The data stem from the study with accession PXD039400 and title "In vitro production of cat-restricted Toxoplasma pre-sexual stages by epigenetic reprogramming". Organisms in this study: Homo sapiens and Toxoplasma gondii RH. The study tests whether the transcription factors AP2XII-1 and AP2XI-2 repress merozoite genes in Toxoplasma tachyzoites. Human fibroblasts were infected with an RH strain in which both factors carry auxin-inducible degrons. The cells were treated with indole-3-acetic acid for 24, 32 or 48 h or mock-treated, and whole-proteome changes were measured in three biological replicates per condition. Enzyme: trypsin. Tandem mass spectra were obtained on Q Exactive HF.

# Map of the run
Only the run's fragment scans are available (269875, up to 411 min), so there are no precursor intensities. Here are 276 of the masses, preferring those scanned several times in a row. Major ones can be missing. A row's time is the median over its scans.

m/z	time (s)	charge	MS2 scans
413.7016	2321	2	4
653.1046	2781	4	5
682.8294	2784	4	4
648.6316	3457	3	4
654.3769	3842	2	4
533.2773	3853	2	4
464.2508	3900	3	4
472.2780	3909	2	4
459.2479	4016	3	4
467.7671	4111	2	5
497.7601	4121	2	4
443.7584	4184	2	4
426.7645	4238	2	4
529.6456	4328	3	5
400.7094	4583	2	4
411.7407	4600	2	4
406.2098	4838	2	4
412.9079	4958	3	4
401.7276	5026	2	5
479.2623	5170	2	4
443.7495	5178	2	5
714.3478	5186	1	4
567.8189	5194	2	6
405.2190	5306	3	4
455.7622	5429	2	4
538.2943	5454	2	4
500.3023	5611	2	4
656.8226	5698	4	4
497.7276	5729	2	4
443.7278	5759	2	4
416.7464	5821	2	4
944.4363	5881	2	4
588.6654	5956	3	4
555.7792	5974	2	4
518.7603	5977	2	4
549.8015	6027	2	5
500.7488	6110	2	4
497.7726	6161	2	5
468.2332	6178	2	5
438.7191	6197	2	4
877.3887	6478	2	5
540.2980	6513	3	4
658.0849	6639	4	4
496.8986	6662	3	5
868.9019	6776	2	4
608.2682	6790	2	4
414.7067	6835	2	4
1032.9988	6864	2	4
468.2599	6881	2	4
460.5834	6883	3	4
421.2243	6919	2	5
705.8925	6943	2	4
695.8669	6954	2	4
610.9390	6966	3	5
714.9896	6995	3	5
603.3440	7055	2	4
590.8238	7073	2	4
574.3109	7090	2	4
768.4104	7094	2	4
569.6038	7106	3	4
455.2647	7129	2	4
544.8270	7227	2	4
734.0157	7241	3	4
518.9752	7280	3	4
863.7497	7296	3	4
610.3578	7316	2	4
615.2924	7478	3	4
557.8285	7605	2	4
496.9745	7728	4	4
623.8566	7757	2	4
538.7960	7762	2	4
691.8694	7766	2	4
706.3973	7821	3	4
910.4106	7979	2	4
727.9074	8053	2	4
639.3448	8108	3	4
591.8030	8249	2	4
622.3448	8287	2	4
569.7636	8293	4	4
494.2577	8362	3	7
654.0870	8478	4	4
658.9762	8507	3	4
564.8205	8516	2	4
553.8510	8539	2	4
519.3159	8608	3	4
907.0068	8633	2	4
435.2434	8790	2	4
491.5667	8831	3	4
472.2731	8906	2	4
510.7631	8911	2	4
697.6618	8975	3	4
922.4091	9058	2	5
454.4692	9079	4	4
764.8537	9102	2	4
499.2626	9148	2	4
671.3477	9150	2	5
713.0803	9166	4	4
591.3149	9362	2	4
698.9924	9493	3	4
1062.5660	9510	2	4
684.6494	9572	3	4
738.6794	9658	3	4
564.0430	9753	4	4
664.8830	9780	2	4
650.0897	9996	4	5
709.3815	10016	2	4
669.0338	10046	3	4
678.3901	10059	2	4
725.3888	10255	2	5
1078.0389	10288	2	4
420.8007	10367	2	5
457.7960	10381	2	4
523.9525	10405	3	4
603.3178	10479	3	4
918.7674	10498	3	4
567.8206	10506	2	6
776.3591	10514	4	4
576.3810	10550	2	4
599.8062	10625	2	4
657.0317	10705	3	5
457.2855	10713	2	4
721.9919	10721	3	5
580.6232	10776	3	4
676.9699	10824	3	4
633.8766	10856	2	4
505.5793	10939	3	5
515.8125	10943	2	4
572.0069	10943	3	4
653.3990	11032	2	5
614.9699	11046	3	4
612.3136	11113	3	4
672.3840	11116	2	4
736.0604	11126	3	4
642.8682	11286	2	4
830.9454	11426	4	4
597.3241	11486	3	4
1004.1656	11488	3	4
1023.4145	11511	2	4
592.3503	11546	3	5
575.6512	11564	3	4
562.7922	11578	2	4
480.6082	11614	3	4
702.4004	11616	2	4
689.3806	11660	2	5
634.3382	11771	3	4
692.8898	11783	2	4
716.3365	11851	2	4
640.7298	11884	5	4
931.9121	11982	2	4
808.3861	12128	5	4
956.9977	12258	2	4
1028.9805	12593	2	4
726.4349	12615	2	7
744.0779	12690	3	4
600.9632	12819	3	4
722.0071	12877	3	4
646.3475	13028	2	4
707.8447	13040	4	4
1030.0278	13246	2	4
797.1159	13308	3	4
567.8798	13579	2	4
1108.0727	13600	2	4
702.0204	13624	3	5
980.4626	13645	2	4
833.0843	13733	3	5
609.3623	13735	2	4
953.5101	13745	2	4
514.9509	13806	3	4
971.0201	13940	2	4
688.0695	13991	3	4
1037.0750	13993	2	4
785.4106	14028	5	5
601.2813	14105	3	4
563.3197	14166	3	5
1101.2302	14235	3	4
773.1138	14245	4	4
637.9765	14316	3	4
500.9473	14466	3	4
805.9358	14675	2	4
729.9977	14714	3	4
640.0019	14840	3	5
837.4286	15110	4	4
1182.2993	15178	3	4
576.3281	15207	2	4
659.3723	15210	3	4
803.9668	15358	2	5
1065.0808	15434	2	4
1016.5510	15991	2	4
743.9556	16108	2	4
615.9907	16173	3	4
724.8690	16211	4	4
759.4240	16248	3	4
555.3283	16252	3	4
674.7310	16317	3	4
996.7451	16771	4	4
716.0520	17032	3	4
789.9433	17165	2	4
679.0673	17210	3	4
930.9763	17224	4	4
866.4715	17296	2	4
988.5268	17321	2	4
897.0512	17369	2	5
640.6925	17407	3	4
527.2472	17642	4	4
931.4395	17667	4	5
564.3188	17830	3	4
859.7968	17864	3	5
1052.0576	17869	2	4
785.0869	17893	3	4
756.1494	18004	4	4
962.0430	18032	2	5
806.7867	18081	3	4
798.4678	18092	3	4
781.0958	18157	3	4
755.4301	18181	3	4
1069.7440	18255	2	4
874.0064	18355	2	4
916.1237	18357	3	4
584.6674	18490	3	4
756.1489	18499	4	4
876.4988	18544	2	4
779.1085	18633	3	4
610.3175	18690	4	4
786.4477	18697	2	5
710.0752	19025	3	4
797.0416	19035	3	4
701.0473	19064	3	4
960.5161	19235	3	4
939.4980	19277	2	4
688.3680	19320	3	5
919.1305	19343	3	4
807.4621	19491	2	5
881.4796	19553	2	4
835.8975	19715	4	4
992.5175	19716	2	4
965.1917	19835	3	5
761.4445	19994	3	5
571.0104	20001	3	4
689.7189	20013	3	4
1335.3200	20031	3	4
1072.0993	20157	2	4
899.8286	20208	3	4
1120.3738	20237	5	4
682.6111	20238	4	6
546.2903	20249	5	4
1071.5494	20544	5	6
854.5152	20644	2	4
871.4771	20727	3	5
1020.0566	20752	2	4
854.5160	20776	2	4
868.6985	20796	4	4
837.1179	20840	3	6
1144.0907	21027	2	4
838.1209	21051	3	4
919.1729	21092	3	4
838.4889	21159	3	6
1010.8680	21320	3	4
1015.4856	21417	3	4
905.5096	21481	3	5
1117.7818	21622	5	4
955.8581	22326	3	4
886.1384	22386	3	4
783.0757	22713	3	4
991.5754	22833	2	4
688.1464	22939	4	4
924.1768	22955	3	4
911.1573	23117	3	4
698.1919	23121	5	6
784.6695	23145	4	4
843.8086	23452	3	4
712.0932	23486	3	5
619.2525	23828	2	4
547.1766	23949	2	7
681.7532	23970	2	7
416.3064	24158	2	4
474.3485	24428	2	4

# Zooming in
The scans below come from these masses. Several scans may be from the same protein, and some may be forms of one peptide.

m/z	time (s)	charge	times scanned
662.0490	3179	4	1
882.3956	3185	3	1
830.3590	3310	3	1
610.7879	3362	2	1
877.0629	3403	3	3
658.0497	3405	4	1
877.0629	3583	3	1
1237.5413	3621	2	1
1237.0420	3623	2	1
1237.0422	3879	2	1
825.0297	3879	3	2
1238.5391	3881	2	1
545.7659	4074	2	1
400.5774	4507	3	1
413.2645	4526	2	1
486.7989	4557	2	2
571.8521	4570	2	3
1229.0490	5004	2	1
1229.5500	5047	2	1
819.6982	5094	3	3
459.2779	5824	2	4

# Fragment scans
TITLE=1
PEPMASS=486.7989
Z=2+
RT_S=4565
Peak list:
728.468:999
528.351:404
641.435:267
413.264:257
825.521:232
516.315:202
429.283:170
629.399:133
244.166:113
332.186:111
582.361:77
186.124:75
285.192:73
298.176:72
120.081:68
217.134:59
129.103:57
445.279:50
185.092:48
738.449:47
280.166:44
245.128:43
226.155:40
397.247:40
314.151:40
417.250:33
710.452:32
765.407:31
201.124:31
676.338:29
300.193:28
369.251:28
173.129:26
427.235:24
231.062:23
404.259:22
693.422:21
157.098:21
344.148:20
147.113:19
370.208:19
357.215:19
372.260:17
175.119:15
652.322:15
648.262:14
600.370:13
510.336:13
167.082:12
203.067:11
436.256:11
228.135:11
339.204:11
Candidate peptides: {"FPSIVGKPK": 0.99}
From: Actin (ACT1, P53476, Toxoplasma gondii)
Peaks accounted for: immonium F at 120.081, y1-H2O at 129.103, y1 at 147.113, internal VG at 157.098, internal PS-H2O at 167.082, internal SI-CO at 173.129, internal PS at 185.092, internal GK at 186.124, internal SI at 201.124, a2 at 217.134, y2-H2O at 226.155, y2 at 244.166, b2 at 245.128, internal PSI-H2O at 280.166, internal VGK at 285.192, internal PSI at 298.176, internal SIV at 300.193, b3-H2O at 314.151, internal SIVG at 357.215, y3 at 372.260, internal PSIV at 397.247, y8-H2O 2+ at 404.259, y8 2+ at 413.264, b4-H2O at 427.235, y4 at 429.283, y5 at 528.351, internal PSIVGK at 582.361, y6 at 641.435, y7-H2O at 710.452, y7 at 728.468, y8 at 825.521

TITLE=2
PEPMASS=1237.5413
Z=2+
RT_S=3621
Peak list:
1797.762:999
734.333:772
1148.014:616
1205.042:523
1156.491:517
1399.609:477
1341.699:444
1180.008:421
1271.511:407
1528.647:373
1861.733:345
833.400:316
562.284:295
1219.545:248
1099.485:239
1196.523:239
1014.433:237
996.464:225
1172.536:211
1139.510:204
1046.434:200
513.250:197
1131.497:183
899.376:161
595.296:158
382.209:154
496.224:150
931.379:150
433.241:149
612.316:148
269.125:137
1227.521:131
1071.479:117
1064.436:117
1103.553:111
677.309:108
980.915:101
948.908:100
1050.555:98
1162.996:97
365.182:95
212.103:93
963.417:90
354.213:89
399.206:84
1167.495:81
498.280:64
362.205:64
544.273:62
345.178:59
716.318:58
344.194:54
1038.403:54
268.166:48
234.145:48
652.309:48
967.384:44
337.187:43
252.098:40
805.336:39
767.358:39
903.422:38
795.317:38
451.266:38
Candidate peptides: {"NPGIMVGM(+15.99)EEKDC(+57.02)YVGDEAQSK at M+1": 0.99}
From: Actin (ACT1, P53476, Toxoplasma gondii)
Peaks accounted for: b2 at 212.103, y2 at 234.145, b3-NH3 at 252.098, internal PGI at 268.166, b3 at 269.125, y3-H2O at 344.194, y3-NH3 at 345.178, a4 at 354.213, y3 at 362.205, b4-NH3 at 365.182, b4 at 382.209, internal PGIM at 399.206, y4 at 433.241, b5-NH3 at 496.224, b5 at 513.250, y5-H2O at 544.273, y5 at 562.284, b6-NH3 at 595.296, b6 at 612.316, b7-NH3 at 652.309, y6 at 677.309, y7-H2O at 716.318, y7 at 734.333, y8 at 833.400, y16 2+ at 931.379, y17 2+ at 980.915, y9 at 996.464, y18-CH4SO 2+ at 1014.433, y18 2+ at 1046.434, y20-CH4SO 2+ at 1099.485, y20 2+ at 1131.497, y21-CH4SO 2+ at 1148.014, y10 at 1156.491, y21 2+ at 1180.008, p-CH4SO 2+ at 1205.042, y11 at 1271.511, y12 at 1399.609, y13 at 1528.647, y16-CH4SO at 1797.762

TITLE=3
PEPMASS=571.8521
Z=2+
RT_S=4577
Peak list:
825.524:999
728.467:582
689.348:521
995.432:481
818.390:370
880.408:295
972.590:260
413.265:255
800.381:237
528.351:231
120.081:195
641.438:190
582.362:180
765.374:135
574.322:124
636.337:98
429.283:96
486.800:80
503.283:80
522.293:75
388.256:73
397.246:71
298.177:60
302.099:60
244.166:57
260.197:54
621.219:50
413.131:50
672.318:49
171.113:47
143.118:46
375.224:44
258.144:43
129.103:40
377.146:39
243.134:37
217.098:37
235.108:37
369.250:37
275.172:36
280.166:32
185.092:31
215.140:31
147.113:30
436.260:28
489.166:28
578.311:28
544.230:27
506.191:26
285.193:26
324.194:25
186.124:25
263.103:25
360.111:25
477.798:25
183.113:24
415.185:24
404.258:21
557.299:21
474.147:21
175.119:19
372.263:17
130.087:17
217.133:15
Compared with scan 1, the neutral mass is about 170.11 Da heavier. Shared peaks include that scan's y2, y3, y4, y5, y6, y7, y8 and y8 2+.
Candidate peptides: {"AVFPSIVGKPK": 0.99}
From: Actin (ACT1, P53476, Toxoplasma gondii)
Peaks accounted for: immonium F at 120.081, y1-H2O at 129.103, y1-NH3 at 130.087, a2 at 143.118, y1 at 147.113, b2 at 171.113, internal PS at 185.092, internal GK at 186.124, y2 at 244.166, internal PSI-H2O at 280.166, internal VGK at 285.193, internal PSI at 298.177, y3 at 372.263, internal PSIV at 397.246, y8-H2O 2+ at 404.258, y8 2+ at 413.265, y4 at 429.283, y9-H2O 2+ at 477.798, y9 2+ at 486.800, y5 at 528.351, internal PSIVGK at 582.362, y6 at 641.438, y7 at 728.467, y8 at 825.524, y9 at 972.590

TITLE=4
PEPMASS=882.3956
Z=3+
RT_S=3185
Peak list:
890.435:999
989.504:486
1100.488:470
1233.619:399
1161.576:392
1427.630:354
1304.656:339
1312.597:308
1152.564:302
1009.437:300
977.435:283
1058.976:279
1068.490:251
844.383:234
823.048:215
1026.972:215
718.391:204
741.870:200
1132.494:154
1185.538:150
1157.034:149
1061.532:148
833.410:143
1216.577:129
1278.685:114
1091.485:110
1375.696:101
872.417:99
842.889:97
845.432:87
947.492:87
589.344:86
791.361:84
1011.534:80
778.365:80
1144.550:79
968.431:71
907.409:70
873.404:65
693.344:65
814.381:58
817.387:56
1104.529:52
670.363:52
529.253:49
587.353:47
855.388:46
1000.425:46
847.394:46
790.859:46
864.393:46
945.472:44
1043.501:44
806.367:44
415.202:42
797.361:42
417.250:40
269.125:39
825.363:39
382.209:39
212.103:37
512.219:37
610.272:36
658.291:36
Candidate peptides: {"NPGIM(+15.99)VGM(+15.99)EEKDC(+57.02)YVGDEAQSKR": 0.99}
From: Actin (ACT1, P53476, Toxoplasma gondii)
Peaks accounted for: b2 at 212.103, b3 at 269.125, b4 at 382.209, internal PGIM(+15.99) at 415.202, b5-NH3 at 512.219, y5 at 589.344, b12-H2O 2+ at 658.291, y6 at 718.391, y13 2+ at 778.365, y7 at 833.410, y14 2+ at 842.889, y22 3+ at 844.383, y8-H2O at 872.417, y8-NH3 at 873.404, y8 at 890.435, y15 2+ at 907.409, y17-CH4SO 2+ at 977.435, y9 at 989.504, y17-H2O 2+ at 1000.425, y17 2+ at 1009.437, y18-CH4SO 2+ at 1026.972, y18 2+ at 1058.976, y19-CH4SO 2+ at 1100.488, y19 2+ at 1132.494, y10 at 1152.564, y11 at 1312.597, y12 at 1427.630

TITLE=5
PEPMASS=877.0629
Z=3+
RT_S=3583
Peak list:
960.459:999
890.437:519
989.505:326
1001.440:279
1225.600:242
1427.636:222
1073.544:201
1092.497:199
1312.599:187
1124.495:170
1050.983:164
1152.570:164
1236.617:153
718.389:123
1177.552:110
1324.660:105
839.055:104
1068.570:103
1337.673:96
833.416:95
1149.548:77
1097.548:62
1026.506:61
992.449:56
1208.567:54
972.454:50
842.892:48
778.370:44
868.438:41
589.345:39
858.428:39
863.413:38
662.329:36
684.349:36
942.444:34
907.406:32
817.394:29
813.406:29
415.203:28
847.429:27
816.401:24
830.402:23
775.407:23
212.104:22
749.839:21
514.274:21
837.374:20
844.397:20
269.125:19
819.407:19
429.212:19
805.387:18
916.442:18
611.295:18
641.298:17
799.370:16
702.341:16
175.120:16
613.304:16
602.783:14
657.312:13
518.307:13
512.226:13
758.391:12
Compared with scan 4, this peptide measures about 16.00 Da lighter. Shared peaks include that scan's y8, y9, y10, y11, y12, y13 2+, y14 2+ and y15 2+. Moved by the same mass, divided by the ion's charge: that scan's y17 2+ to 1001.440, y18 2+ to 1050.983, y19 2+ to 1124.495, y22 3+ to 839.055.
Candidate peptides: {"NPGIM(+15.99)VGMEEKDC(+57.02)YVGDEAQSKR": 0.99}
From: Actin (ACT1, P53476, Toxoplasma gondii)
Peaks accounted for: y1 at 175.120, b2 at 212.104, b3 at 269.125, internal PGIM(+15.99) at 415.203, b5-NH3 at 512.226, internal PGIM(+15.99)V at 514.274, y4 at 518.307, y5 at 589.345, b6-NH3 at 611.295, y6 at 718.389, y13 2+ at 778.370, y7 at 833.416, y22 3+ at 839.055, y14 2+ at 842.892, y8 at 890.437, y15 2+ at 907.406, y9 at 989.505, y17 2+ at 1001.440, y18 2+ at 1050.983, y19-CH4SO 2+ at 1092.497, y19 2+ at 1124.495, y10 at 1152.570, y11 at 1312.599, y12 at 1427.636

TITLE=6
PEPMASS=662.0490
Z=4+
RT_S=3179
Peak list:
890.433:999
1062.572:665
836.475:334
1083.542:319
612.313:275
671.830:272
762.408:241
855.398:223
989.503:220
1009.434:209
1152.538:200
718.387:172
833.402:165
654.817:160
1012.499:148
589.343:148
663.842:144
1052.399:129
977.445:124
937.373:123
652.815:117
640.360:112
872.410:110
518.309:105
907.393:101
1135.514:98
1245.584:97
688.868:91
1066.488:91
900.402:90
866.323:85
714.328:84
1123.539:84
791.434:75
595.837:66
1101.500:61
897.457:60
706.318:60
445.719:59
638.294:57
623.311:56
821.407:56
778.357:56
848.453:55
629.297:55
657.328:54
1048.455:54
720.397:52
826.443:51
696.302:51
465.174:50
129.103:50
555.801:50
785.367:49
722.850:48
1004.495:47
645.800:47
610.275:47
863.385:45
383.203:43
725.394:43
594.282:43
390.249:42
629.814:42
The same neutral mass as scan 4, in a different charge state and at about the same time. Recurring here: that scan's y5, y6, y7, y8, y9, y13 2+, y15 2+ and y17 2+.
Candidate peptides: {"NPGIM(+15.99)VGM(+15.99)EEKDC(+57.02)YVGDEAQSKR": 0.99}
From: Actin (ACT1, P53476, Toxoplasma gondii)
Peaks accounted for: y3 at 390.249, y8 2+ at 445.719, y4 at 518.309, y5 at 589.343, y18 3+ at 706.318, y12 2+ at 714.328, y6 at 718.387, y13 2+ at 778.357, y7 at 833.402, y8-H2O at 872.410, y8 at 890.433, y15 2+ at 907.393, y9 at 989.503, y17 2+ at 1009.434

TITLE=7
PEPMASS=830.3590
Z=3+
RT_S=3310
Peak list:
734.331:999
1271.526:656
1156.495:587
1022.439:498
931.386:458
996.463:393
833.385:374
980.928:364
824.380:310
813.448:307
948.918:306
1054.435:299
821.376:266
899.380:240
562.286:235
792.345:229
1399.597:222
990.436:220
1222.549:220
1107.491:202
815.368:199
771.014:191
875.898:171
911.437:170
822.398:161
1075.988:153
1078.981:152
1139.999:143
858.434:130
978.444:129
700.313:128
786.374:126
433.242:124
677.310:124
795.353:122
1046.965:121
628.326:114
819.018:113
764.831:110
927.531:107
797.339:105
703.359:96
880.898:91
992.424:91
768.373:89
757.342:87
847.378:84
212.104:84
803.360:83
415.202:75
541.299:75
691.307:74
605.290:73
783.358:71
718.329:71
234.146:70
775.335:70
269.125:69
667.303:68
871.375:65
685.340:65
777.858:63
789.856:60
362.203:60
Against scan 5, this peptide measures about 140.11 Da lighter. Shared peaks include scan 5's b2 and b3. Shifted by that mass, divided by the ion's charge: that scan's y17 2+ to 931.386 (y16 2+ here), y18 2+ to 980.928 (y17 2+ here), y19 2+ to 1054.435 (y18 2+ here), y22 3+ to 792.345 (y21 3+ here).
Candidate peptides: {"NPGIM(+15.99)VGM(+15.99)EEKDC(+57.02)YVGDEAQSK": 0.99}
From: Actin (ACT1, P53476, Toxoplasma gondii)
Peaks accounted for: b2 at 212.104, y2 at 234.146, b3 at 269.125, y3 at 362.203, internal PGIM(+15.99) at 415.202, y4 at 433.242, y5 at 562.286, b12 2+ at 667.303, y6 at 677.310, b7 at 685.340, y12-H2O 2+ at 691.307, y12 2+ at 700.313, y7 at 734.331, y13 2+ at 764.831, b8-CH4SO at 768.373, y21 3+ at 792.345, y16-CH4SO 2+ at 899.380, y16 2+ at 931.386, y17-CH4SO 2+ at 948.918, y9-H2O at 978.444, y17 2+ at 980.928, y9 at 996.463, y18-CH4SO 2+ at 1022.439, y18 2+ at 1054.435, y10 at 1156.495, y11 at 1271.526

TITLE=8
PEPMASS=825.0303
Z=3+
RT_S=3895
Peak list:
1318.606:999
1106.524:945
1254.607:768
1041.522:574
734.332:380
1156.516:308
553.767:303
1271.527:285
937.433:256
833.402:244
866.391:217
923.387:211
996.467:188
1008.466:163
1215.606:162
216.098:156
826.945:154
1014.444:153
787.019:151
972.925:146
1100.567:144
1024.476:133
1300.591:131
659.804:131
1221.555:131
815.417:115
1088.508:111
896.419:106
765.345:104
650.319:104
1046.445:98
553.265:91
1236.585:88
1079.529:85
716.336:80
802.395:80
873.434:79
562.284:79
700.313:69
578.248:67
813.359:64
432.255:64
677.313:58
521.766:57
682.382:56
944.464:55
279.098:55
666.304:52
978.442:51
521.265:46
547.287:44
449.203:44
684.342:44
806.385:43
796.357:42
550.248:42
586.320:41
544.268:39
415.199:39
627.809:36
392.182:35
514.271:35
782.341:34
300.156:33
Against scan 7, the neutral mass is about 15.99 Da lighter. Recurring here: that scan's y5, y6, y7, y9, y11 and y12 2+. Moved by the same mass, divided by the ion's charge: scan 7's y16 2+ to 923.387, y17 2+ to 972.925, y18 2+ to 1046.445, y21 3+ to 787.019.
Candidate peptides: {"NPGIM(+15.99)VGMEEKDC(+57.02)YVGDEAQSK": 0.99}
From: Actin (ACT1, P53476, Toxoplasma gondii)
Peaks accounted for: internal PGIM(+15.99) at 415.199, internal PGIM(+15.99)V at 514.271, y5-H2O at 544.268, y5 at 562.284, y6 at 677.313, y12 2+ at 700.313, y7 at 734.332, y21 3+ at 787.019, y8 at 833.402, y16 2+ at 923.387, y17 2+ at 972.925, y9 at 996.467, y18-CH4SO 2+ at 1014.444, y18 2+ at 1046.445, y11 at 1271.527

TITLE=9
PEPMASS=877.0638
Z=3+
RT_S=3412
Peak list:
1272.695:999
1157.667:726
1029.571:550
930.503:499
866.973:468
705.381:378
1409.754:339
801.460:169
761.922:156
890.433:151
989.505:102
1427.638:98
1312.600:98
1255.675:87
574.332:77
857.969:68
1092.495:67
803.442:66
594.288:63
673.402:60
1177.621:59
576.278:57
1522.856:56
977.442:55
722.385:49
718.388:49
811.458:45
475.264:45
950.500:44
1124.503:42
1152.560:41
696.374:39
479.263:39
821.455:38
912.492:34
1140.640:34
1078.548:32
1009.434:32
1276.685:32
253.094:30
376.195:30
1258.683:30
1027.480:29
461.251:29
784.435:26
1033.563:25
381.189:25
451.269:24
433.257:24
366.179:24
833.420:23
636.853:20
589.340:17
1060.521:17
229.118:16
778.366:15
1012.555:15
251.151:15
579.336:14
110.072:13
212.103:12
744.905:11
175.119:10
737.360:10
The same precursor as scan 5, but 3 min earlier. A modification may sit on another residue here, which would move the fragments between the two sites. Shared peaks include that scan's y7, y8, y9, y10, y11, y12, y13 2+ and y19 2+.
Candidate peptides: {"NPGIMVGM(+15.99)EEKDC(+57.02)YVGDEAQSKR": 0.75, "NPGIM(+15.99)VGMEEKDC(+57.02)YVGDEAQSKR": 0.15}
From: Actin (ACT1, P53476, Toxoplasma gondii)
Peaks accounted for, assuming the first: y1 at 175.119, b2 at 212.103, y5 at 589.340, y6 at 718.388, y13 2+ at 778.366, y7 at 833.420, y8 at 890.433, y17-CH4SO 2+ at 977.442, y9 at 989.505, y17 2+ at 1009.434, y19-CH4SO 2+ at 1092.495, y19 2+ at 1124.503, y10 at 1152.560, y11 at 1312.600, y12 at 1427.638

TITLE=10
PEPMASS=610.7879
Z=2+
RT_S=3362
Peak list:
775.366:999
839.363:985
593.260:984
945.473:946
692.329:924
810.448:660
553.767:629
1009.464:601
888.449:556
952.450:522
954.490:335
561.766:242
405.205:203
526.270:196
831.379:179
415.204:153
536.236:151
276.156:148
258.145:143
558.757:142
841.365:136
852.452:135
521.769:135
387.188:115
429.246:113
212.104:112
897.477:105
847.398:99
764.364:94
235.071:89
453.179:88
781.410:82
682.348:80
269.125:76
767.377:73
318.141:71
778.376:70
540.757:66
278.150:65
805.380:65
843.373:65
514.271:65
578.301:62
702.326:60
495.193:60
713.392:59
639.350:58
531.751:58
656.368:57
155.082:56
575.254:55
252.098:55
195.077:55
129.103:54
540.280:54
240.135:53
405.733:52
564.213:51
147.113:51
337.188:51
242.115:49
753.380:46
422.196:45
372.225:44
Candidate peptides: {"NPGIM(+15.99)VGMEEK": 0.99}
From: Actin (ACT1, P53476, Toxoplasma gondii)
Peaks accounted for: y1-H2O at 129.103, y1 at 147.113, internal PG at 155.082, b2-NH3 at 195.077, b2 at 212.104, b3-NH3 at 252.098, y2-H2O at 258.145, b3 at 269.125, y2 at 276.156, y3-H2O at 387.188, internal PGIM(+15.99) at 415.204, internal PGIM(+15.99)V at 514.271, y10-CH4SO 2+ at 521.769, y4 at 536.236, y10 2+ at 553.767, y5-H2O at 575.254, y5 at 593.260, y6 at 692.329, y7-CH4SO at 775.366, y7 at 839.363, y8-CH4SO at 888.449, y9-CH4SO at 945.473, y8 at 952.450, y9 at 1009.464

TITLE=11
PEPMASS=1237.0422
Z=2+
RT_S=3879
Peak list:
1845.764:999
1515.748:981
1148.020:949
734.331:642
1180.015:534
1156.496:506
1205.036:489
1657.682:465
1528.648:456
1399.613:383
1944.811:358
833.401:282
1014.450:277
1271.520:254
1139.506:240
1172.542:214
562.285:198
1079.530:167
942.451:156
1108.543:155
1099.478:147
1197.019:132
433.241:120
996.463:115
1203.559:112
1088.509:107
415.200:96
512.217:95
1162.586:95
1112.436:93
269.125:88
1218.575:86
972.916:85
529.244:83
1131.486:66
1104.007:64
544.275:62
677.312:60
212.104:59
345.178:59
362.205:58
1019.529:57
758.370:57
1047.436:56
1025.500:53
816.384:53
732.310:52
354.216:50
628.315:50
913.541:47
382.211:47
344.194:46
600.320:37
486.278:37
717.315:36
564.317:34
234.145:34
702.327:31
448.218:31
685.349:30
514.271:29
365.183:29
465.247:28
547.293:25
Same neutral mass as scan 8, at another charge and at about the same time. Recurring here: scan 8's y5, y6, y7, y8, y9, y11 and y17 2+.
Candidate peptides: {"NPGIM(+15.99)VGMEEKDC(+57.02)YVGDEAQSK": 0.99}
From: Actin (ACT1, P53476, Toxoplasma gondii)
Peaks accounted for: b2 at 212.104, y2 at 234.145, b3 at 269.125, y3-H2O at 344.194, y3-NH3 at 345.178, a4 at 354.216, y3 at 362.205, b4-NH3 at 365.183, b4 at 382.211, internal PGIM(+15.99) at 415.200, y4 at 433.241, b5-CH4SO at 465.247, b5-NH3 at 512.217, internal PGIM(+15.99)V at 514.271, b5 at 529.244, y5-H2O at 544.275, y5 at 562.285, b6-CH4SO at 564.317, a6 at 600.320, b6 at 628.315, y6 at 677.312, y7 at 734.331, b8 at 816.384, y8 at 833.401, y17 2+ at 972.916, y9 at 996.463, b19-H2O 2+ at 1047.436, y20 2+ at 1131.486, y21-CH4SO 2+ at 1148.020, y10 at 1156.496, y21 2+ at 1180.015, p-CH4SO 2+ at 1205.036, y11 at 1271.520, y12 at 1399.613, y13 at 1528.648, y16 at 1845.764, y17 at 1944.811

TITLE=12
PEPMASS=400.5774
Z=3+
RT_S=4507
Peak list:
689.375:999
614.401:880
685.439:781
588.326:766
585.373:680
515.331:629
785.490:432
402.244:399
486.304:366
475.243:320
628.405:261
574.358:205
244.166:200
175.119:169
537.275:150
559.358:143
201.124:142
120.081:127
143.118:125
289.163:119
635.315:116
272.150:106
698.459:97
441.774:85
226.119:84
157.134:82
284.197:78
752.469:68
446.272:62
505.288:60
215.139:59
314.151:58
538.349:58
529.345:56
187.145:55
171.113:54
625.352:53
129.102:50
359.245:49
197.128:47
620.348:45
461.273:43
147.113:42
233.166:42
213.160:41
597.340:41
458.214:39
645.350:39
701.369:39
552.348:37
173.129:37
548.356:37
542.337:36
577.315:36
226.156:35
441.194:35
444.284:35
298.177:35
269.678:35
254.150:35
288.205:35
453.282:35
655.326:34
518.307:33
Compared with scan 3, this peptide measures about 57.02 Da heavier. Recurring here: scan 3's b2, y1 and y2. Shifted by that mass, divided by the ion's charge: that scan's y4 to 486.304, y5 to 585.373, y6 to 698.459, y7 to 785.490, y8 2+ to 441.774.
Candidate peptides: {"AVFPSIVGK(+57.02)PK": 0.75}
From: Actin (ACT1, P53476, Toxoplasma gondii), if the peptide is right
Peaks accounted for: immonium F at 120.081, y1-H2O at 129.102, a2 at 143.118, y1 at 147.113, b2 at 171.113, y2-H2O at 226.156, y2 at 244.166, internal PSI at 298.177, y8 2+ at 441.774, y4 at 486.304, b10-H2O 2+ at 518.307, y5 at 585.373, b6-H2O at 597.340, y6 at 698.459, y7 at 785.490

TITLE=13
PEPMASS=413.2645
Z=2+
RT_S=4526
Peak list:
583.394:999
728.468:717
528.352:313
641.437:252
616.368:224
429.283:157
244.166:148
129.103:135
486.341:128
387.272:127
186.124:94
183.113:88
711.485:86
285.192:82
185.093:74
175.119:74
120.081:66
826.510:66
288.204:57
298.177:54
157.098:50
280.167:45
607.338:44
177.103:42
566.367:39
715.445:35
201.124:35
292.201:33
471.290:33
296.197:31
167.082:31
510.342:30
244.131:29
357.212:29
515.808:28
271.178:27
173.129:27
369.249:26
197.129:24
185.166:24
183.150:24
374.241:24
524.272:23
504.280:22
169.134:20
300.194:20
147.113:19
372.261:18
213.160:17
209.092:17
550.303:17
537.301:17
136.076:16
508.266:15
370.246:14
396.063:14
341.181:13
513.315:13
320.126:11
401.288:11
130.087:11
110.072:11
Compared with scan 1, this peptide measures about 147.07 Da lighter. The peaks in common include that scan's y1, y2, y3, y4, y5, y6 and y7.
Candidate peptides: {"PSIVGKPK": 0.99}
From: Actin (ACT1, P53476, Toxoplasma gondii)
Peaks accounted for: y1-H2O at 129.103, y1-NH3 at 130.087, y1 at 147.113, a2 at 157.098, b2-H2O at 167.082, b2 at 185.093, y2 at 244.166, b3-H2O at 280.167, internal VGK at 285.192, b3 at 298.177, internal SIV at 300.194, internal SIVG at 357.212, y3 at 372.261, y4 at 429.283, y5 at 528.352, y6 at 641.437, y7 at 728.468

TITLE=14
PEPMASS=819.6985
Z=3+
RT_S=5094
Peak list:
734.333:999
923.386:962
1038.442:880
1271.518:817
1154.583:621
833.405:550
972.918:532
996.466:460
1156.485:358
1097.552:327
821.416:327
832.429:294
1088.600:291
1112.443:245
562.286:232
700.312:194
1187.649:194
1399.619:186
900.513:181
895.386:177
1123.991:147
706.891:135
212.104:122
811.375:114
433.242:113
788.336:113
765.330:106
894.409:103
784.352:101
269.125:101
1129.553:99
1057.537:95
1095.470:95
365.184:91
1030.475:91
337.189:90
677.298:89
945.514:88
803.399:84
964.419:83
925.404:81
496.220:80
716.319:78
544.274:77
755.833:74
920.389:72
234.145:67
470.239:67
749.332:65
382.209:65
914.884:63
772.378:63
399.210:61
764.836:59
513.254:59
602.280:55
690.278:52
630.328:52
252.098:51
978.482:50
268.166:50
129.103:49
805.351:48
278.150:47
Against scan 8, the neutral mass is about 16.00 Da lighter. Recurring here: that scan's y5, y7, y8, y9, y11, y12 2+, y16 2+ and y17 2+. Shifted by that mass, divided by the ion's charge: that scan's y18 2+ to 1038.442.
Candidate peptides: {"NPGIMVGMEEKDC(+57.02)YVGDEAQSK": 0.99}
From: Actin (ACT1, P53476, Toxoplasma gondii)
Peaks accounted for: y1-H2O at 129.103, b2 at 212.104, y2 at 234.145, b3-NH3 at 252.098, internal PGI at 268.166, b3 at 269.125, b4-NH3 at 365.184, b4 at 382.209, internal PGIM at 399.210, y4 at 433.242, b5-NH3 at 496.220, b5 at 513.254, y5-H2O at 544.274, y5 at 562.286, y12 2+ at 700.312, y7-H2O at 716.319, y7 at 734.333, y20 3+ at 749.332, y13-H2O 2+ at 755.833, y13 2+ at 764.836, y8 at 833.405, y16-NH3 2+ at 914.884, y16 2+ at 923.386, y17-NH3 2+ at 964.419, y17 2+ at 972.918, y9 at 996.466, y18 2+ at 1038.442, y10 at 1156.485, y11 at 1271.518, y12 at 1399.619

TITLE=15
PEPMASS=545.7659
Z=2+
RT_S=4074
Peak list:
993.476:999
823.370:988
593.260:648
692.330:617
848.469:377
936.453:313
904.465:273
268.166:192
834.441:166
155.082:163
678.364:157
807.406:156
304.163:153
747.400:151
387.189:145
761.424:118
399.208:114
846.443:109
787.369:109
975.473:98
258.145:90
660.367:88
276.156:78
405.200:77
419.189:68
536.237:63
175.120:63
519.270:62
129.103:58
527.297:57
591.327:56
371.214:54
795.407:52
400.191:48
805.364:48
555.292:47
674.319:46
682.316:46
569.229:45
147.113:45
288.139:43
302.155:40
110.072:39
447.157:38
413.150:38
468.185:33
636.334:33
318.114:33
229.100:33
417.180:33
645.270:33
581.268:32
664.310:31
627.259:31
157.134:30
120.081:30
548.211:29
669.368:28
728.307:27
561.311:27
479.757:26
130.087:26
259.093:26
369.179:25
Compared with scan 10, this peptide measures about 130.04 Da lighter. The peaks in common include that scan's y1, y2, y4, y5 and y6.
Candidate peptides: {"PGIMVGMEEK": 0.99}
From: Actin (ACT1, P53476, Toxoplasma gondii)
Peaks accounted for: y1-H2O at 129.103, y1-NH3 at 130.087, y1 at 147.113, b2 at 155.082, y2-H2O at 258.145, internal EE at 259.093, b3 at 268.166, y2 at 276.156, internal MVG at 288.139, internal GIM at 302.155, internal GME at 318.114, a4 at 371.214, y3-H2O at 387.189, b4 at 399.208, y3 at 405.200, internal VGME at 417.180, internal GMEE at 447.157, y4 at 536.237, b6 at 555.292, y5 at 593.260, y6-H2O at 674.319, y6 at 692.330, y7-H2O at 805.364, y7 at 823.370, y8 at 936.453, y9-H2O at 975.473, y9 at 993.476

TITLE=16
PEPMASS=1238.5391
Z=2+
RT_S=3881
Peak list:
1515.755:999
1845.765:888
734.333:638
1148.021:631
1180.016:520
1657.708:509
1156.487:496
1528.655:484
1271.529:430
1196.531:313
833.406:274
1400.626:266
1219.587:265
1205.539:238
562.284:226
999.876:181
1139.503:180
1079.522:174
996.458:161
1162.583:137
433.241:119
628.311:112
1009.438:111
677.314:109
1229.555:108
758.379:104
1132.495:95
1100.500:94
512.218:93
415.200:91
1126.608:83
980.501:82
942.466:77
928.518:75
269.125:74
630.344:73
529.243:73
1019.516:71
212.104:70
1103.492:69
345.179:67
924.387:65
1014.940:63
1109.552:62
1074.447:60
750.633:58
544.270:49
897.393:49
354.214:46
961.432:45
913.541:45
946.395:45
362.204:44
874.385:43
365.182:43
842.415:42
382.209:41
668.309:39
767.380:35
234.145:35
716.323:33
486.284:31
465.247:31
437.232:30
Candidate peptides: {"NPGIM(+15.99)VGMEEKDC(+57.02)YVGDEAQSK at M+3": 0.99}
From: Actin (ACT1, P53476, Toxoplasma gondii)
Peaks accounted for: b2 at 212.104, y2 at 234.145, b3 at 269.125, y3-NH3 at 345.179, a4 at 354.214, y3 at 362.204, b4-NH3 at 365.182, b4 at 382.209, internal PGIM(+15.99) at 415.200, y4 at 433.241, b5-CH4SO at 465.247, b5-NH3 at 512.218, b5 at 529.243, y5-H2O at 544.270, y5 at 562.284, b6 at 628.311, b7-NH3 at 668.309, y6 at 677.314, y7-H2O at 716.323, y7 at 734.333, y8 at 833.406, y9 at 996.458, b10 at 1074.447, y21-CH4SO 2+ at 1148.021, y10 at 1156.487, y21 2+ at 1180.016, y11 at 1271.529, y13 at 1528.655, y14 at 1657.708, y16 at 1845.765

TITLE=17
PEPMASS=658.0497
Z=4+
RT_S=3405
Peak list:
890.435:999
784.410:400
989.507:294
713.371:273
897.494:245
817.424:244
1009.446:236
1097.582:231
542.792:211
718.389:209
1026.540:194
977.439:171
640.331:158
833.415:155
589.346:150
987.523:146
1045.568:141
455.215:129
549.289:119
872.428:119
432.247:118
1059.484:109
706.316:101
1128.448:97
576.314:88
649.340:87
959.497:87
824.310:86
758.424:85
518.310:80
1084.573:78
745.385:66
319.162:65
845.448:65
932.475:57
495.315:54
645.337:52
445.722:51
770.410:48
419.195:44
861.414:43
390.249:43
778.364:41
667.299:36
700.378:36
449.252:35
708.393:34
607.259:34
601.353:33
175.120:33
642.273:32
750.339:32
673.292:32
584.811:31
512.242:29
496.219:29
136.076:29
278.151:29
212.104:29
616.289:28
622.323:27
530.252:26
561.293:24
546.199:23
Same neutral mass as scan 5, in a different charge state, but 3 min earlier. A modification may sit on another residue here, which would move the fragments between the two sites. Recurring here: that scan's y1, y4, y5, y6, y7, y8, y9 and y13 2+.
Candidate peptides: {"NPGIMVGM(+15.99)EEKDC(+57.02)YVGDEAQSKR": 0.90, "NPGIM(+15.99)VGMEEKDC(+57.02)YVGDEAQSKR": 0.05}
From: Actin (ACT1, P53476, Toxoplasma gondii)
Peaks accounted for, assuming the first: immonium Y at 136.076, y1 at 175.120, b2 at 212.104, y3 at 390.249, y8 2+ at 445.722, b5-NH3 at 496.219, y4 at 518.310, y5 at 589.346, y17 3+ at 673.292, y6-H2O at 700.378, y18 3+ at 706.316, y6 at 718.389, y13 2+ at 778.364, y7 at 833.415, y8-H2O at 872.428, y8 at 890.435, y17-CH4SO 2+ at 977.439, y9 at 989.507, y17 2+ at 1009.446
Probably co-isolated: FAAEIAHNISSR (2+), giving b4 at 419.195, y5 at 576.314, y6 at 713.371, y7 at 784.410, y8 at 897.494, y9 at 1026.540, y10 at 1097.582

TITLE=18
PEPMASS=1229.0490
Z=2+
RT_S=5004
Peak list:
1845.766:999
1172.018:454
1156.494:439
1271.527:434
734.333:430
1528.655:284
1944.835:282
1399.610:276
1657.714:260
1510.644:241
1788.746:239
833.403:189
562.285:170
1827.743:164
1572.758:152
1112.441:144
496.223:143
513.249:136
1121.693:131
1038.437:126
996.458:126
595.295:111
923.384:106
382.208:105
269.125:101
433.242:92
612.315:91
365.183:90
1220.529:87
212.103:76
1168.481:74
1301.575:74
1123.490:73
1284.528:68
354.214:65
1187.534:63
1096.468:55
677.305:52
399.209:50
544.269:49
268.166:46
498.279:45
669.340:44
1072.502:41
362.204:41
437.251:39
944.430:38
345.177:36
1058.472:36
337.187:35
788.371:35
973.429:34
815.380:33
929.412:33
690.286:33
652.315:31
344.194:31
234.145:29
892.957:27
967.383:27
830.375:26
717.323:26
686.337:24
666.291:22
Same neutral mass as scan 14, in a different charge state. Shared peaks include that scan's y7, y8, y9, y10, y11, y12, y16 2+ and y18 2+.
Candidate peptides: {"NPGIMVGMEEKDC(+57.02)YVGDEAQSK": 0.99}
From: Actin (ACT1, P53476, Toxoplasma gondii)
Peaks accounted for: b2 at 212.103, y2 at 234.145, internal PGI at 268.166, b3 at 269.125, y3-H2O at 344.194, y3-NH3 at 345.177, a4 at 354.214, y3 at 362.204, b4-NH3 at 365.183, b4 at 382.208, internal PGIM at 399.209, y4 at 433.242, b5-NH3 at 496.223, b5 at 513.249, y5-H2O at 544.269, y5 at 562.285, b6-NH3 at 595.295, b6 at 612.315, b7-NH3 at 652.315, b7 at 669.340, y6 at 677.305, y7 at 734.333, y8-H2O at 815.380, y8 at 833.403, y16 2+ at 923.384, b9 at 929.412, y9 at 996.458, y18 2+ at 1038.437, b10 at 1058.472, y20 2+ at 1123.490, y10 at 1156.494, y21 2+ at 1172.018, p-NH3 2+ at 1220.529, y11 at 1271.527, b12 at 1301.575, y12 at 1399.610, y13-H2O at 1510.644, y13 at 1528.655, y14 at 1657.714, y15 at 1788.746, y16-H2O at 1827.743, y16 at 1845.766, y17 at 1944.835

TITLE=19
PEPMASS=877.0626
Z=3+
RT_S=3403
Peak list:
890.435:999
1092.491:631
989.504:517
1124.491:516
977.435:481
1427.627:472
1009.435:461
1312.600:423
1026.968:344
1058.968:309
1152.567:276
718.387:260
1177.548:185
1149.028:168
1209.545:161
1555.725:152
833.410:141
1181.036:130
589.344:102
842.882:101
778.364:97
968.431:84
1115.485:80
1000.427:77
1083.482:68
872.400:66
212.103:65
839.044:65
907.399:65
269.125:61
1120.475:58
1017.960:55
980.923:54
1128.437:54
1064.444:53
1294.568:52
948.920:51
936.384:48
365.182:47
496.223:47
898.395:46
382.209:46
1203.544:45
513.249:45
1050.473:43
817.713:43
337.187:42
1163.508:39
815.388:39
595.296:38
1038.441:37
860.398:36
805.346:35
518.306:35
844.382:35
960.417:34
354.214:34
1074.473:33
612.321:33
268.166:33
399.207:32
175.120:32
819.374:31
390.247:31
The same precursor as scan 5, but 3 min earlier. A modification may sit on another residue here, which would move the fragments between the two sites. Shared peaks include that scan's y10, y11, y12, y13 2+, y14 2+, y15 2+, y19 2+ and y22 3+.
Candidate peptides: {"NPGIMVGM(+15.99)EEKDC(+57.02)YVGDEAQSKR": 0.99}
From: Actin (ACT1, P53476, Toxoplasma gondii)
Peaks accounted for: y1 at 175.120, b2 at 212.103, internal PGI at 268.166, b3 at 269.125, a4 at 354.214, b4-NH3 at 365.182, b4 at 382.209, y3 at 390.247, internal PGIM at 399.207, b5-NH3 at 496.223, b5 at 513.249, y4 at 518.306, y5 at 589.344, b6-NH3 at 595.296, b6 at 612.321, y6 at 718.387, y13 2+ at 778.364, y7 at 833.410, y22 3+ at 839.044, y14 2+ at 842.882, y8 at 890.435, y15-H2O 2+ at 898.395, y15 2+ at 907.399, y16-CH4SO 2+ at 948.920, y17-CH4SO 2+ at 977.435, y16 2+ at 980.923, y9 at 989.504, y17-H2O 2+ at 1000.427, y17 2+ at 1009.435, y18-CH4SO 2+ at 1026.968, y18 2+ at 1058.968, y19-CH4SO 2+ at 1092.491, y19-H2O 2+ at 1115.485, b20 2+ at 1120.475, y19 2+ at 1124.491, y20-CH4SO 2+ at 1149.028, y10 at 1152.567, y21-CH4SO 2+ at 1177.548, y20 2+ at 1181.036, y21 2+ at 1209.545, y11 at 1312.600, y12 at 1427.627, y13 at 1555.725

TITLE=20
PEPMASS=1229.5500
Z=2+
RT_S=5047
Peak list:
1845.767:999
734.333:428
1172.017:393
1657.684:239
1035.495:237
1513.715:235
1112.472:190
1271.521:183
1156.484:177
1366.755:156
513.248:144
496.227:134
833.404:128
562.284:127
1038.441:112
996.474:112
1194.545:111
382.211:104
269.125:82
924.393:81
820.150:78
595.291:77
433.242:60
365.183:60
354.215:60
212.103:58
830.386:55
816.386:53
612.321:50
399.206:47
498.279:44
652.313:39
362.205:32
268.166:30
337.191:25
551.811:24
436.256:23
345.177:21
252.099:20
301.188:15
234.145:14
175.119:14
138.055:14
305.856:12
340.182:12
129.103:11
Candidate peptides: {"NPGIMVGMEEKDC(+57.02)YVGDEAQSK at M+1": 0.99}
From: Actin (ACT1, P53476, Toxoplasma gondii)
Peaks accounted for: y1-H2O at 129.103, b2 at 212.103, y2 at 234.145, b3-NH3 at 252.099, internal PGI at 268.166, b3 at 269.125, y3-NH3 at 345.177, a4 at 354.215, y3 at 362.205, b4-NH3 at 365.183, b4 at 382.211, internal PGIM at 399.206, y4 at 433.242, b5-NH3 at 496.227, internal PGIMV at 498.279, b5 at 513.248, y5 at 562.284, b6-NH3 at 595.291, b6 at 612.321, b7-NH3 at 652.313, y7 at 734.333, y8 at 833.404, y9 at 996.474, y18 2+ at 1038.441, b20 2+ at 1112.472, y10 at 1156.484, y21 2+ at 1172.017, y11 at 1271.521, y16 at 1845.767

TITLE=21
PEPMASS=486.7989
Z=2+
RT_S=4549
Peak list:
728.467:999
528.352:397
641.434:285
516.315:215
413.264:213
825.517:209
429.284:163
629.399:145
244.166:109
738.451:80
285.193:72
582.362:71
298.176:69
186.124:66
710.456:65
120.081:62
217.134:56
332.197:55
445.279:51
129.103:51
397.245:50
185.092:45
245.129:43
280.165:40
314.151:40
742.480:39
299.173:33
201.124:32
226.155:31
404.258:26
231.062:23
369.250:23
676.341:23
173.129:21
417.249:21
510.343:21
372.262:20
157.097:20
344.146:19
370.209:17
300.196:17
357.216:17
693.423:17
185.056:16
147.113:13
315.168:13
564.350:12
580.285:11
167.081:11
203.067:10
The same precursor as scan 1 and at about the same time. The peaks in common include that scan's y2, y3, y4, y5, y6, y7, y8 and y8 2+.
Candidate peptides: {"FPSIVGKPK": 0.99}
From: Actin (ACT1, P53476, Toxoplasma gondii)
Peaks accounted for: immonium F at 120.081, y1-H2O at 129.103, y1 at 147.113, internal VG at 157.097, internal PS-H2O at 167.081, internal SI-CO at 173.129, internal PS at 185.092, internal GK at 186.124, internal SI at 201.124, a2 at 217.134, y2-H2O at 226.155, y2 at 244.166, b2 at 245.129, internal PSI-H2O at 280.165, internal VGK at 285.193, internal PSI at 298.176, b3-H2O at 314.151, internal SIVG at 357.216, y3 at 372.262, internal PSIV at 397.245, y8-H2O 2+ at 404.258, y8 2+ at 413.264, y4 at 429.284, y5 at 528.352, internal PSIVGK at 582.362, y6 at 641.434, y7-H2O at 710.456, y7 at 728.467, y8 at 825.517

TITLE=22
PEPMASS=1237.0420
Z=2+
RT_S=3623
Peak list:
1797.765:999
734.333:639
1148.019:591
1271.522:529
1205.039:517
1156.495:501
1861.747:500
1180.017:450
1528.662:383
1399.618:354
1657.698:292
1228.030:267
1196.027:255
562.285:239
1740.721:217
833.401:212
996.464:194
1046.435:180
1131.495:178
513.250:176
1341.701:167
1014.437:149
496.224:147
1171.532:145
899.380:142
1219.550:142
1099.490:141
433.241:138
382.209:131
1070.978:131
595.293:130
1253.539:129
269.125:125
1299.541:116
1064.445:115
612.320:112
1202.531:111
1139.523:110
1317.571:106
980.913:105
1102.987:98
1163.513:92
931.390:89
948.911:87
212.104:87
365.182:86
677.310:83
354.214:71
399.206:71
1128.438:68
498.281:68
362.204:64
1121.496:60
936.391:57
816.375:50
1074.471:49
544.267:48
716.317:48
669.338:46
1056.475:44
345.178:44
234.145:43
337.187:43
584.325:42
Same neutral mass as scan 8, at another charge, but 5 min earlier. A modification may sit on another residue here, which would move the fragments between the two sites. Recurring here: that scan's y5, y6, y7, y8, y9, y11 and y18 2+.
Candidate peptides: {"NPGIMVGM(+15.99)EEKDC(+57.02)YVGDEAQSK": 0.99}
From: Actin (ACT1, P53476, Toxoplasma gondii)
Peaks accounted for: b2 at 212.104, y2 at 234.145, b3 at 269.125, y3-NH3 at 345.178, a4 at 354.214, y3 at 362.204, b4-NH3 at 365.182, b4 at 382.209, internal PGIM at 399.206, y4 at 433.241, b5-NH3 at 496.224, b5 at 513.250, y5 at 562.285, a6 at 584.325, b6-NH3 at 595.293, b6 at 612.320, b7 at 669.338, y6 at 677.310, y7-H2O at 716.317, y7 at 734.333, b8 at 816.375, y8 at 833.401, y16-CH4SO 2+ at 899.380, y16 2+ at 931.390, y17 2+ at 980.913, y9 at 996.464, y18-CH4SO 2+ at 1014.437, y18 2+ at 1046.435, y19-CH4SO 2+ at 1070.978, b10 at 1074.471, y20-CH4SO 2+ at 1099.490, y19 2+ at 1102.987, y20 2+ at 1131.495, y21-CH4SO 2+ at 1148.019, y10 at 1156.495, y21 2+ at 1180.017, p-CH4SO 2+ at 1205.039, p-H2O 2+ at 1228.030, y11 at 1271.522, y12 at 1399.618, y13 at 1528.662, y14 at 1657.698, y16-CH4SO at 1797.765, y16 at 1861.747

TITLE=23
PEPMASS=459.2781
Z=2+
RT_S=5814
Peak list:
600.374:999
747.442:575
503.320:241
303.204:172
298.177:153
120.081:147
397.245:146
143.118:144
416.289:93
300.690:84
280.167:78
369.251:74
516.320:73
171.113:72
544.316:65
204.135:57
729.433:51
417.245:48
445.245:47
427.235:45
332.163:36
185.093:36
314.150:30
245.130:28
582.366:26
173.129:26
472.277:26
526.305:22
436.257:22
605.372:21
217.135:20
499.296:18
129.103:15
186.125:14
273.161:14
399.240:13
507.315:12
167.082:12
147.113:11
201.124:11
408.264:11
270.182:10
Relative to scan 3, the neutral mass is about 225.15 Da lighter. Shared peaks include that scan's b2 and y1. Shifted by that mass: scan 3's y4 to 204.135 (y2 here), y5 to 303.204 (y3 here), y6 to 416.289 (y4 here), y7 to 503.320 (y5 here), y8 to 600.374 (y6 here).
Candidate peptides: {"AVFPSIVGK": 0.99}
From: Actin (ACT1, P53476, Toxoplasma gondii)
Peaks accounted for: immonium F at 120.081, y1-H2O at 129.103, a2 at 143.118, y1 at 147.113, internal PS-H2O at 167.082, b2 at 171.113, internal SI-CO at 173.129, internal PS at 185.093, y2-H2O at 186.125, internal SI at 201.124, y2 at 204.135, internal FP-CO at 217.135, internal FP at 245.130, internal IVG at 270.182, internal PSI-H2O at 280.167, internal PSI at 298.177, y6 2+ at 300.690, y3 at 303.204, internal FPS-H2O at 314.150, internal FPS at 332.163, internal PSIV at 397.245, y4 at 416.289, internal FPSI at 445.245, y5 at 503.320, y6-H2O at 582.366, y6 at 600.374, y7-H2O at 729.433, y7 at 747.442

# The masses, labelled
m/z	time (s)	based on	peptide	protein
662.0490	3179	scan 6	NPGIM(+15.99)VGM(+15.99)EEKDC(+57.02)YVGDEAQSKR	ACT1
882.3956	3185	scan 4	NPGIM(+15.99)VGM(+15.99)EEKDC(+57.02)YVGDEAQSKR	ACT1
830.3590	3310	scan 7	NPGIM(+15.99)VGM(+15.99)EEKDC(+57.02)YVGDEAQSK	ACT1
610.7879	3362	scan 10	NPGIM(+15.99)VGMEEK	ACT1
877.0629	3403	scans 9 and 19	NPGIMVGM(+15.99)EEKDC(+57.02)YVGDEAQSKR	ACT1
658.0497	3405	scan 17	NPGIMVGM(+15.99)EEKDC(+57.02)YVGDEAQSKR (site uncertain)	ACT1
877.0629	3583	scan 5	NPGIM(+15.99)VGMEEKDC(+57.02)YVGDEAQSKR	ACT1
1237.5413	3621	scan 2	NPGIMVGM(+15.99)EEKDC(+57.02)YVGDEAQSK at M+1	ACT1
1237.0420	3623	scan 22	NPGIMVGM(+15.99)EEKDC(+57.02)YVGDEAQSK	ACT1
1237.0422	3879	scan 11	NPGIM(+15.99)VGMEEKDC(+57.02)YVGDEAQSK	ACT1
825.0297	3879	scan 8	NPGIM(+15.99)VGMEEKDC(+57.02)YVGDEAQSK	ACT1
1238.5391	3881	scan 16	NPGIM(+15.99)VGMEEKDC(+57.02)YVGDEAQSK at M+3	ACT1
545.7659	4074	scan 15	PGIMVGMEEK	ACT1
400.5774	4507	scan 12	AVFPSIVGK(+57.02)PK (uncertain)	ACT1, if the peptide is right
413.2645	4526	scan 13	PSIVGKPK	ACT1
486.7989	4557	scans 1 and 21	FPSIVGKPK	ACT1
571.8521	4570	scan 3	AVFPSIVGKPK	ACT1
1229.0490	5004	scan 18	NPGIMVGMEEKDC(+57.02)YVGDEAQSK	ACT1
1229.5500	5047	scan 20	NPGIMVGMEEKDC(+57.02)YVGDEAQSK at M+1	ACT1
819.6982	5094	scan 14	NPGIMVGMEEKDC(+57.02)YVGDEAQSK	ACT1
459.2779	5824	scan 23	AVFPSIVGK	ACT1

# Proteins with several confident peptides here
- Scans 1, 2, 3, 4, 5, 6, 7, 8, 9, 10, 11, 13, 14, 15, 16, 17, 18, 19, 20, 21, 22 and 23: 8 peptides of Actin (ACT1, P53476, Toxoplasma gondii). These scans cover residues 30-63 of its 376 residues. Scan 12 may belong here too.